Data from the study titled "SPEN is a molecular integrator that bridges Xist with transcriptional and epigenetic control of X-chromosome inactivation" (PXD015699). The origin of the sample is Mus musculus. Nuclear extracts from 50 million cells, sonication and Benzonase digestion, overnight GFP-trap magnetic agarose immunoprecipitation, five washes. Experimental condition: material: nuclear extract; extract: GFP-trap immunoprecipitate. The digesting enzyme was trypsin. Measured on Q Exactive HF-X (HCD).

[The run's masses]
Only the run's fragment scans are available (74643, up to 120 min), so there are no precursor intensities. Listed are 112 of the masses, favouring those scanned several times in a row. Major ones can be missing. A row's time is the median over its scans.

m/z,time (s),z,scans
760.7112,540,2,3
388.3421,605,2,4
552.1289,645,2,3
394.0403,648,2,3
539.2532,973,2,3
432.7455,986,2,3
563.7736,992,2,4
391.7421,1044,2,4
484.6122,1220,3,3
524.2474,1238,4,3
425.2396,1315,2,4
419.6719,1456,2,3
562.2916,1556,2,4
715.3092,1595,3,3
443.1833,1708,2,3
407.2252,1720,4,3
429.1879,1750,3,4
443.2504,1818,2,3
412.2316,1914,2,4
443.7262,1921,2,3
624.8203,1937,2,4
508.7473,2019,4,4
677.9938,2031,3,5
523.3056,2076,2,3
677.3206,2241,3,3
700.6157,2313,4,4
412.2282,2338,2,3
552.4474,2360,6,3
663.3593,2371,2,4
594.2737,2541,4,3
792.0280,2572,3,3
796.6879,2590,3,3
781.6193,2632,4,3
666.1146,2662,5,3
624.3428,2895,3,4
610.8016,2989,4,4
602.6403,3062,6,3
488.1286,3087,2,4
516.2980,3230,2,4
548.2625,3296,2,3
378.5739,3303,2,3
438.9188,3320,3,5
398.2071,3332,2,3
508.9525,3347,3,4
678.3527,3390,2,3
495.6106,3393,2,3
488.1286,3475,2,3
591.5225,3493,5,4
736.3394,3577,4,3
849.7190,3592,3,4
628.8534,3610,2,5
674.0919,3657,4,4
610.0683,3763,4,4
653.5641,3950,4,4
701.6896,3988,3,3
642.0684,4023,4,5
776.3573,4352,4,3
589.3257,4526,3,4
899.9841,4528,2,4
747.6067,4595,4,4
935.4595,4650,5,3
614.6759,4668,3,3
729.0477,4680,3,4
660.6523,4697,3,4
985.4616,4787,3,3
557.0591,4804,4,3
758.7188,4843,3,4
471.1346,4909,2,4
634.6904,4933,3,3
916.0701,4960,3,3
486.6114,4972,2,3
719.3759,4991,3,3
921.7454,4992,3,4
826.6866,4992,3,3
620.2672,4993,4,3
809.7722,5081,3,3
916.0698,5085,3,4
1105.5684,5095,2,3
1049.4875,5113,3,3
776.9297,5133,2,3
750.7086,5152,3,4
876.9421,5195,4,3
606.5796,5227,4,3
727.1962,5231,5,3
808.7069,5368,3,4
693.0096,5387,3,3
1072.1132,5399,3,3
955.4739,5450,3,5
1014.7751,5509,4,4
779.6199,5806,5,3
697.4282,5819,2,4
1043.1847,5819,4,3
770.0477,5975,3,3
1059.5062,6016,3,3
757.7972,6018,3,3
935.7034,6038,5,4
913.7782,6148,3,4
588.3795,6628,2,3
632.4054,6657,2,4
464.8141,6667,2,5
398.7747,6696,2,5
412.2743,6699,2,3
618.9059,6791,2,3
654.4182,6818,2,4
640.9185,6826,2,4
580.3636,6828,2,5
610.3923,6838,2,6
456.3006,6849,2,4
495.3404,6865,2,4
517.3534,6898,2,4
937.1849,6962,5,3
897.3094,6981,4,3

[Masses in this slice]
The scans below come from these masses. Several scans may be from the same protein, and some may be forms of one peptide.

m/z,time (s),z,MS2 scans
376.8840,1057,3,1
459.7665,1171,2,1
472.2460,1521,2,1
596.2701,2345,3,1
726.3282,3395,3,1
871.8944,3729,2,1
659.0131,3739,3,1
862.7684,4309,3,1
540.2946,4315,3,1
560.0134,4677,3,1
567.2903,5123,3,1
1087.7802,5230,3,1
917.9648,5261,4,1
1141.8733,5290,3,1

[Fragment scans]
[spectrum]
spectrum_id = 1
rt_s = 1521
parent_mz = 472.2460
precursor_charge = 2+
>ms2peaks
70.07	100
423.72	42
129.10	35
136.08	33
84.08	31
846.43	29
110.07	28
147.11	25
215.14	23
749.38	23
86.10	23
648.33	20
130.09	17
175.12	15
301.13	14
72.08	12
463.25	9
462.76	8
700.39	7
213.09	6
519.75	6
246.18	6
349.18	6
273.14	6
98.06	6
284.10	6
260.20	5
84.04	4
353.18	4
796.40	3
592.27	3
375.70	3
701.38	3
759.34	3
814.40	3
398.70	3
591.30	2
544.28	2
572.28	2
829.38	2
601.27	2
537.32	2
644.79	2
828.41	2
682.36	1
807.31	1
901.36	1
Interpretation: PPTGLESSR (high, 99%)
Assignments:
m/z 175.12: y1
m/z 349.18: y3
m/z 648.33: y6
m/z 749.38: y7
m/z 846.43: y8
m/z 423.72: y8^2
m/z 353.18: b4
m/z 70.07: imm. P
m/z 84.04: imm. E-H2O
m/z 86.10: imm. L/I

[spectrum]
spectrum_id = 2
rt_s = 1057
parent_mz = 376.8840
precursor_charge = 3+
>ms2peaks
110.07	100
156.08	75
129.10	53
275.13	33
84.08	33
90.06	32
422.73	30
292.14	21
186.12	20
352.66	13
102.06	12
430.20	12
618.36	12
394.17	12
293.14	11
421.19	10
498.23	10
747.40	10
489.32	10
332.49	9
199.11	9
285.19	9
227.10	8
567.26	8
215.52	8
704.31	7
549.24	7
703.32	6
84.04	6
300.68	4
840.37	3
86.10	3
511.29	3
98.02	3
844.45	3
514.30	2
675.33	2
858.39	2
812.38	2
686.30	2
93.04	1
Interpretation: GKVPEESVRK (high, 99%)
Assignments:
m/z 489.32: y4
m/z 618.36: y5
m/z 747.40: y6
m/z 844.45: y7
m/z 422.73: y7^2
m/z 186.12: b2
m/z 285.19: b3
m/z 511.29: b5
m/z 129.10: y1-H2O
m/z 300.68: y5-H2O^2
m/z 84.04: imm. E-H2O
m/z 84.08: imm. K-NH3
m/z 102.06: imm. E

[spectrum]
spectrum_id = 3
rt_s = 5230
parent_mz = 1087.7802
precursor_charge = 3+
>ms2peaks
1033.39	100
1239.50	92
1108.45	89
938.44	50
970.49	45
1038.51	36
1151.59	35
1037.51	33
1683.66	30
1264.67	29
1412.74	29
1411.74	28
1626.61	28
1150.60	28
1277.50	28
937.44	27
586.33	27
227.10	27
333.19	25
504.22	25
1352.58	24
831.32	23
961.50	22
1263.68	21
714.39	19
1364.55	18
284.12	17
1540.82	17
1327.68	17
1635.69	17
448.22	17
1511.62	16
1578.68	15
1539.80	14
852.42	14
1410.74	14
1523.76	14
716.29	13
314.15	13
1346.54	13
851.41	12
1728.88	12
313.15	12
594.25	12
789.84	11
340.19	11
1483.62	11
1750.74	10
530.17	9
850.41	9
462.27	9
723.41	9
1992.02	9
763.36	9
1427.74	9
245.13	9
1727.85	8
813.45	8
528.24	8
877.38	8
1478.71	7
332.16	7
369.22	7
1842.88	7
Interpretation: MRSEPDDSDPFSFDGPEIM(ox)GCT(-h2o)GCQIDWK (very low, 35%)
Assignments:
m/z 333.19: y2
m/z 448.22: y3
m/z 1239.50: y11
m/z 1352.58: y12
m/z 1578.68: y14
m/z 789.84: y14^2
m/z 1635.69: y15
m/z 1750.74: y16
m/z 504.22: b4
m/z 716.29: b6
m/z 831.32: b7
m/z 1033.39: b9
m/z 1277.50: b11
m/z 1364.55: b12
m/z 1511.62: b13
m/z 1626.61: b14
m/z 1683.66: b15
m/z 1346.54: b12-H2O
m/z 1483.62: a13
m/z 284.12: internal-GPE
m/z 314.15: internal-PFS-H2O
m/z 332.16: internal-PFS

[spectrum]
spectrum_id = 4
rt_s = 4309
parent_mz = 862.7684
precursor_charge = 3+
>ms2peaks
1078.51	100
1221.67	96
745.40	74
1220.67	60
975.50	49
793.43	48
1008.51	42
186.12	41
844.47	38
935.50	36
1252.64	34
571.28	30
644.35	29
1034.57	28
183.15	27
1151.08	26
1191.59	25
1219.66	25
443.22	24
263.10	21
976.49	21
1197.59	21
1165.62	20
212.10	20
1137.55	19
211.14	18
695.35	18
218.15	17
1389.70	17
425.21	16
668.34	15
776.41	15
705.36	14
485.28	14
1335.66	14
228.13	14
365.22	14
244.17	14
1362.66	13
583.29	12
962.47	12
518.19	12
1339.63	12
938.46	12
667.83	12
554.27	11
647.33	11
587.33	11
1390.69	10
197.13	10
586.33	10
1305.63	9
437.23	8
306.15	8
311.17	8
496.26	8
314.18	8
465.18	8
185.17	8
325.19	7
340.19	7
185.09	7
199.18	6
Interpretation: GAGKEQPLEMGVHSMVAAPLSMFAK (high, 99%)
Assignments:
m/z 218.15: y2
m/z 365.22: y3
m/z 496.26: y4
m/z 583.29: y5
m/z 793.43: y7
m/z 935.50: y9
m/z 1034.57: y10
m/z 1165.62: y11
m/z 1252.64: y12
m/z 1389.70: y13
m/z 695.35: y13^2
m/z 1008.51: y19^2
m/z 314.18: b4
m/z 443.22: b5
m/z 571.28: b6
m/z 668.34: b7
m/z 1197.59: b12
m/z 667.83: b13^2
m/z 776.41: y7-NH3
m/z 425.21: b5-H2O

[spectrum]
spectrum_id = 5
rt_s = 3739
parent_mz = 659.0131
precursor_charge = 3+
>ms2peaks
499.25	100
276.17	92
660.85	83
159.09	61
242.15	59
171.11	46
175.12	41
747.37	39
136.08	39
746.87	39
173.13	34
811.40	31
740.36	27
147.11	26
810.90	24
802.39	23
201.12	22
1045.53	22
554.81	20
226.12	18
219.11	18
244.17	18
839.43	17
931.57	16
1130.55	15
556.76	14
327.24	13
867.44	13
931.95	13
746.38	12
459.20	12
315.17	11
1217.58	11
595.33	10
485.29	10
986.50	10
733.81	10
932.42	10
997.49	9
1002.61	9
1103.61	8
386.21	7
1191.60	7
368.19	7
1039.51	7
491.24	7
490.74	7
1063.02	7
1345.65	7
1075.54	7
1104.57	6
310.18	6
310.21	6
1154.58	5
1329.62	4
Interpretation: LGALQGDPDALTLYRDTR (fairly high, 90%)
Assignments:
m/z 175.12: y1
m/z 276.17: y2
m/z 554.81: y9^2
m/z 660.85: y11^2
m/z 746.87: y13^2
m/z 810.90: y14^2
m/z 171.11: b2
m/z 242.15: b3
m/z 802.39: y14-NH3^2
m/z 136.08: imm. Y
m/z 747.37: y13^2 13C
m/z 811.40: y14^2 13C
Probable second peptide in the scan: STGSFVGELMYK [z=2] - y1 147.11, y2 310.18, y6 740.36, y7 839.43, y8 986.50, y10 1130.55

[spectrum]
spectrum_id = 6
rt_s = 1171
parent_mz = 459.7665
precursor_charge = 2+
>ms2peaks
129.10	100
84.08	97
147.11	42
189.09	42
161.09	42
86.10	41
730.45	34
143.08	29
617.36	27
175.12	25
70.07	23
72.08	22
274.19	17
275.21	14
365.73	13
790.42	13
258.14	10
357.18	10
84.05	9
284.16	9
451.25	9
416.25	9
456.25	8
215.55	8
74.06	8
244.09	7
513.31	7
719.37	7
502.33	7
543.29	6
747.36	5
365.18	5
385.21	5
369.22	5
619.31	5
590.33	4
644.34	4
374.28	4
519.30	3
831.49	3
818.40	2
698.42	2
Interpretation: STLDQVKK (high, 99%)
Assignments:
m/z 147.11: y1
m/z 275.21: y2
m/z 374.28: y3
m/z 502.33: y4
m/z 617.36: y5
m/z 730.45: y6
m/z 365.73: y6^2
m/z 831.49: y7
m/z 416.25: y7^2
m/z 189.09: b2
m/z 129.10: y1-H2O
m/z 284.16: b3-H2O
m/z 161.09: a2
m/z 451.25: prec-NH3^2
m/z 244.09: internal-DQ
m/z 357.18: internal-LDQ
m/z 72.08: imm. V
m/z 74.06: imm. T
m/z 84.05: imm. Q-NH3
m/z 84.08: imm. K-NH3
m/z 86.10: imm. L/I

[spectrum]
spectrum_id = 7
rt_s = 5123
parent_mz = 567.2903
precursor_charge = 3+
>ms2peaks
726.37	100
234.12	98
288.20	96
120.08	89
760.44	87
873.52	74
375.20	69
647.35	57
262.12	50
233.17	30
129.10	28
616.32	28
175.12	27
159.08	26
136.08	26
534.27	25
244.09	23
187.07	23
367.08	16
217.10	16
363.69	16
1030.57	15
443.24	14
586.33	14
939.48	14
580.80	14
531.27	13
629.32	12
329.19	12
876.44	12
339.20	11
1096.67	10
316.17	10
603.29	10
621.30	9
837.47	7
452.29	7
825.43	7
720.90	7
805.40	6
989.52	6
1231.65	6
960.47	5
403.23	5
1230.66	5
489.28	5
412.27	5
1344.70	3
Interpretation: DAGIGFTVNVPWNGPR (high, 99%)
Assignments:
m/z 175.12: y1
m/z 329.19: y3
m/z 443.24: y4
m/z 629.32: y5
m/z 726.37: y6
m/z 363.69: y6^2
m/z 825.43: y7
m/z 939.48: y8
m/z 187.07: b2
m/z 244.09: b3
m/z 159.08: a2
m/z 375.20: internal-GIGF
m/z 120.08: imm. F

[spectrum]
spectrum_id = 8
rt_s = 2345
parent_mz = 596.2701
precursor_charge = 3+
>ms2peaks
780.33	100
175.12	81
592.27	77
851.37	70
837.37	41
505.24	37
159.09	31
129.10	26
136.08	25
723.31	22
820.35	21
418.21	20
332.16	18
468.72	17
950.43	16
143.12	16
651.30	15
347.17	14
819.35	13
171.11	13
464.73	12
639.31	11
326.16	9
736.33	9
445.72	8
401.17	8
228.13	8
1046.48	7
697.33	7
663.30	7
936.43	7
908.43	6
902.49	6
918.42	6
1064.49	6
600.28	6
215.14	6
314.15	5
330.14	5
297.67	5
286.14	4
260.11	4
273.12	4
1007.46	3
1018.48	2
Interpretation: no peptide assigned

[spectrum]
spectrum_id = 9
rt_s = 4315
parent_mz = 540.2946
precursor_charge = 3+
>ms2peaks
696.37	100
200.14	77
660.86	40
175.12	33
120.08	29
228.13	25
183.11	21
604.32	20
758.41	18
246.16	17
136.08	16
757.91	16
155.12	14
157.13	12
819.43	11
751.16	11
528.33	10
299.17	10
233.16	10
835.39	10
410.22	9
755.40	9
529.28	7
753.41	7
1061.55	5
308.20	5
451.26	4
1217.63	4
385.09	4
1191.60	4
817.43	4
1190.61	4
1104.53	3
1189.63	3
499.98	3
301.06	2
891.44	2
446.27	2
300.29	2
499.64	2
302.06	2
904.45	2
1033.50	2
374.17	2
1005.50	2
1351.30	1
Interpretation: NLALEGLRDWYIR (fairly high, 90%)
Assignments:
m/z 175.12: y1
m/z 451.26: y3
m/z 604.32: y9^2
m/z 660.86: y10^2
m/z 696.37: y11^2
m/z 228.13: b2
m/z 299.17: b3
m/z 891.44: y6-NH3
m/z 1061.55: y8-NH3
m/z 200.14: a2
m/z 136.08: imm. Y

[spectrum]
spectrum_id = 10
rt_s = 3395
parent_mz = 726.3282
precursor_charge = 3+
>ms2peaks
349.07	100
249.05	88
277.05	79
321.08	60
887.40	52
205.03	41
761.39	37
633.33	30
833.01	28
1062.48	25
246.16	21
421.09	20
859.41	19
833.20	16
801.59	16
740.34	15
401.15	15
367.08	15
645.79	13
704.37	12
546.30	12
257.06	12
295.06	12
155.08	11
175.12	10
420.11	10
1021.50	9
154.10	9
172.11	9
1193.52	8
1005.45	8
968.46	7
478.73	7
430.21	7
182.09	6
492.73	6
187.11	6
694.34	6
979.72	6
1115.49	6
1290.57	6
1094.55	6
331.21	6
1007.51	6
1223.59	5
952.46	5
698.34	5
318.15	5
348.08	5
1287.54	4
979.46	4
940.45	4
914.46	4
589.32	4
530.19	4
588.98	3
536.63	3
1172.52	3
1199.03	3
Interpretation: YDRGTFFPMGDEGASSQVGR (high, 99%)
Assignments:
m/z 175.12: y1
m/z 331.21: y3
m/z 546.30: y5
m/z 633.33: y6
m/z 704.37: y7
m/z 761.39: y8
m/z 1005.45: y10
m/z 1062.48: y11
m/z 1193.52: y12
m/z 1290.57: y13
m/z 645.79: y13^2
m/z 740.34: b6
m/z 887.40: b7
m/z 492.73: b8^2
m/z 1115.49: b9
m/z 1172.52: b10
m/z 1287.54: b11
m/z 859.41: a7
m/z 401.15: internal-PMGD
m/z 530.19: internal-PMGDE

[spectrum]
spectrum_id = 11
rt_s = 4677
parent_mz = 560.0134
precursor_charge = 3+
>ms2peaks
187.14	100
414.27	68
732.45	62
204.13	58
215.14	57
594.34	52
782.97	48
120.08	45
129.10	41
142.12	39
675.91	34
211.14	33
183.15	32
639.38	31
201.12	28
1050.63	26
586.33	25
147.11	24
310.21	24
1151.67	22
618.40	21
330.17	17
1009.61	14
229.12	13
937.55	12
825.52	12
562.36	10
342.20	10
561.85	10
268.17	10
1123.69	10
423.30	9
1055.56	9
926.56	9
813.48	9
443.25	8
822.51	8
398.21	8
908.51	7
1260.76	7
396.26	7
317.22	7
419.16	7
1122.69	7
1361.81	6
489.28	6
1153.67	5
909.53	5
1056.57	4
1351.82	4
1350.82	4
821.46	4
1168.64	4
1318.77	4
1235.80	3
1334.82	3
Interpretation: ITLDLLTRIPQPLGK (high, 99%)
Assignments:
m/z 147.11: y1
m/z 204.13: y2
m/z 317.22: y3
m/z 414.27: y4
m/z 639.38: y6
m/z 1009.61: y9
m/z 1122.69: y10
m/z 561.85: y10^2
m/z 618.40: y11^2
m/z 1350.82: y12
m/z 675.91: y12^2
m/z 732.45: y13^2
m/z 782.97: y14^2
m/z 215.14: b2
m/z 443.25: b4
m/z 926.56: b8
m/z 1361.81: b12
m/z 129.10: y1-H2O
m/z 396.26: y4-H2O
m/z 310.21: b3-H2O
m/z 187.14: a2
m/z 183.15: internal-IP-CO
m/z 211.14: internal-IP
m/z 229.12: internal-LD
m/z 268.17: internal-PLG
m/z 330.17: internal-TLD
m/z 342.20: internal-LDL
m/z 562.36: y10^2 13C
m/z 1351.82: y12 13C
Probable second peptide in the scan: ISPLVLFSNLPVNHK [z=3] - b2 201.12, y3 398.21, y5 594.34, y7 821.46, y9 1055.56, y10 1168.64

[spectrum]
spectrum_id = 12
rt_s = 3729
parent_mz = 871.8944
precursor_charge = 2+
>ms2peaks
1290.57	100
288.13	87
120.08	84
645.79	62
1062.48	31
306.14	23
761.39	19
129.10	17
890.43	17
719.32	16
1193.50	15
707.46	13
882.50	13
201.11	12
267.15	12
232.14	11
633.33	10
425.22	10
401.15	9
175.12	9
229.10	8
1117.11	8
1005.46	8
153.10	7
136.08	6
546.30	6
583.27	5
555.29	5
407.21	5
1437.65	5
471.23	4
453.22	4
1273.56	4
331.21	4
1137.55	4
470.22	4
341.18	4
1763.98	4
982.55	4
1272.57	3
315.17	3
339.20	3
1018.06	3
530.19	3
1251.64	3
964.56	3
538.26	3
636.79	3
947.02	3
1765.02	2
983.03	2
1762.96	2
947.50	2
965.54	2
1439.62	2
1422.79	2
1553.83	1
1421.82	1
Relative to scan 10, this peptide measures about 434.19 Da lighter. Shared peaks include that scan's y3, y5, y6, y8, y10, y11, y13 and y13^2. Shifted by that mass: that scan's b6 to 306.14 (b3 here), b7 to 453.22 (b4 here).
Interpretation: GTFFPMGDEGASSQVGR (high, 99%)
Assignments:
m/z 175.12: y1
m/z 232.14: y2
m/z 331.21: y3
m/z 546.30: y5
m/z 633.33: y6
m/z 761.39: y8
m/z 890.43: y9
m/z 1005.46: y10
m/z 1062.48: y11
m/z 1290.57: y13
m/z 645.79: y13^2
m/z 1437.65: y14
m/z 719.32: y14^2
m/z 306.14: b3
m/z 453.22: b4
m/z 1272.57: y13-H2O
m/z 1273.56: y13-NH3
m/z 636.79: y13-H2O^2
m/z 288.13: b3-H2O
m/z 425.22: a4
m/z 201.11: internal-PM-CO
m/z 229.10: internal-PM
m/z 315.17: internal-SQV
m/z 401.15: internal-PMGD
m/z 530.19: internal-PMGDE
m/z 120.08: imm. F
Probable second peptide in the scan: NKPSQPLQEDLPTAAEPLMEVTKQEPPKPLR [z=4] - b5 555.29, y6 707.46, y8 964.56, b10 1137.55, y12 1421.82

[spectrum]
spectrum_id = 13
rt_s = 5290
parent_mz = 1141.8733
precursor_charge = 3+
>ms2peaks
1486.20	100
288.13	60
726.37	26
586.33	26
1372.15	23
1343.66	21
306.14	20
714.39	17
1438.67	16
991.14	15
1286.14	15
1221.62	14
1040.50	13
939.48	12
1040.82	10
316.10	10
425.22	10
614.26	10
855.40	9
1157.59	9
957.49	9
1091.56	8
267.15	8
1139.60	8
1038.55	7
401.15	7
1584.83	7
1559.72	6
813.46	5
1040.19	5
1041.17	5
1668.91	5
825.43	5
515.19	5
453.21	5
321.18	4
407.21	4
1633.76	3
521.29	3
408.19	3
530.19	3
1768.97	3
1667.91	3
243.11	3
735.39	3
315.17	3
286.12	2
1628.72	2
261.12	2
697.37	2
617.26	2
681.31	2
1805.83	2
Against scan 12, the neutral mass is about 1680.82 Da heavier. The peaks in common include that scan's b3 and b4. Moved by the same mass, divided by the ion's charge: scan 12's y13^2 to 1486.20 (y29^2 here), y14^2 to 1559.72 (y30^2 here).
Interpretation: GTFFPMGDEGASSQVGRDAGIGFTVNVPWNGPR (fairly high, 90%)
Assignments:
m/z 315.17: y5^2
m/z 726.37: y6
m/z 825.43: y7
m/z 939.48: y8
m/z 1038.55: y9
m/z 1139.60: y10
m/z 1343.66: y12
m/z 1584.83: y15
m/z 1157.59: y22^2
m/z 1221.62: y24^2
m/z 1286.14: y25^2
m/z 1372.15: y27^2
m/z 1486.20: y29^2
m/z 1559.72: y30^2
m/z 306.14: b3
m/z 453.21: b4
m/z 681.31: b6
m/z 288.13: b3-H2O
m/z 425.22: a4
m/z 286.12: internal-PMG
m/z 401.15: internal-PMGD
m/z 530.19: internal-PMGDE

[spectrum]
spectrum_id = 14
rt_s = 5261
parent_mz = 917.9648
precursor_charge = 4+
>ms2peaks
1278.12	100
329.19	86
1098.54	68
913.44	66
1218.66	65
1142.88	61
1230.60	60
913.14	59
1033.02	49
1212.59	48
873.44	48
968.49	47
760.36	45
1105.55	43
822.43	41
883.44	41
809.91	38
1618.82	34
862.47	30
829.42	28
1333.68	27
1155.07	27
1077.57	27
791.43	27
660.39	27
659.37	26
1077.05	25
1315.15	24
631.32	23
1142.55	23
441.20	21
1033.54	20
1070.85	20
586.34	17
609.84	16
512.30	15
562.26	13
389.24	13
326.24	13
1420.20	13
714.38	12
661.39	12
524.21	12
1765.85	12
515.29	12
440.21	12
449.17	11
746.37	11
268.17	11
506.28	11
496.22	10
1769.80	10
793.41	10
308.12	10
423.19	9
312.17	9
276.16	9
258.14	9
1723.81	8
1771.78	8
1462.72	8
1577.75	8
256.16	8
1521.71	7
Interpretation: VLIVDWDVHHGQGTQFIFDQDPSVLYFSIHR (fairly high, 90%)
Assignments:
m/z 312.17: y2
m/z 512.30: y4
m/z 659.37: y5
m/z 822.43: y6
m/z 1218.66: y10
m/z 609.84: y10^2
m/z 1333.68: y11
m/z 326.24: b3
m/z 1077.57: b9
m/z 1098.54: y18-NH3^2
m/z 913.44: prec-H2O^4
Probable second peptide in the scan: QLTDMGFPREPAEEALKSNSMNLDQAMSALLEK [z=4] - y2 276.16, y3 389.24, y6 660.39, y7 791.43, y8 862.47, y10 1105.55

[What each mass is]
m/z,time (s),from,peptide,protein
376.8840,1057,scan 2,GKVPEESVRK,Hdac6
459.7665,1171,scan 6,STLDQVKK,Zmat2
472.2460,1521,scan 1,PPTGLESSR,Taf2
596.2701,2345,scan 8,unassigned,-
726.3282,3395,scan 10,YDRGTFFPMGDEGASSQVGR,Hdac6
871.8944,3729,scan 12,GTFFPMGDEGASSQVGR,Hdac6
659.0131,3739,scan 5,LGALQGDPDALTLYRDTR,Vps18
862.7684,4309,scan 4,GAGKEQPLEMGVHSMVAAPLSMFAK,Taf2
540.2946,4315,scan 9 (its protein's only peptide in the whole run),NLALEGLRDWYIR,Ccdc120 (rests on one peptide)
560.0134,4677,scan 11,ITLDLLTRIPQPLGK,Aff1
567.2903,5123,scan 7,DAGIGFTVNVPWNGPR,Hdac6
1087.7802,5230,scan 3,MRSEPDDSDPFSFDGPEIM(ox)GCT(-h2o)GCQIDWK (only a guess),"Nap1l1, if the peptide is right"
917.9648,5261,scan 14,VLIVDWDVHHGQGTQFIFDQDPSVLYFSIHR,Hdac6
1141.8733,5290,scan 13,GTFFPMGDEGASSQVGRDAGIGFTVNVPWNGPR,Hdac6

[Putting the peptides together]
- Scans 1 and 4: 2 peptides of Transcription initiation factor TFIID subunit 2 (Taf2, B9EJX5). These scans cover residues 2-10 and 1111-1135 of its 1198 residues.
- Scans 2, 7, 10, 12, 13 and 14: 6 peptides of Protein deacetylase HDAC6 (Hdac6, Q9Z2V5). These scans cover residues 246-276, 673-708 and 871-880 of its 1149 residues.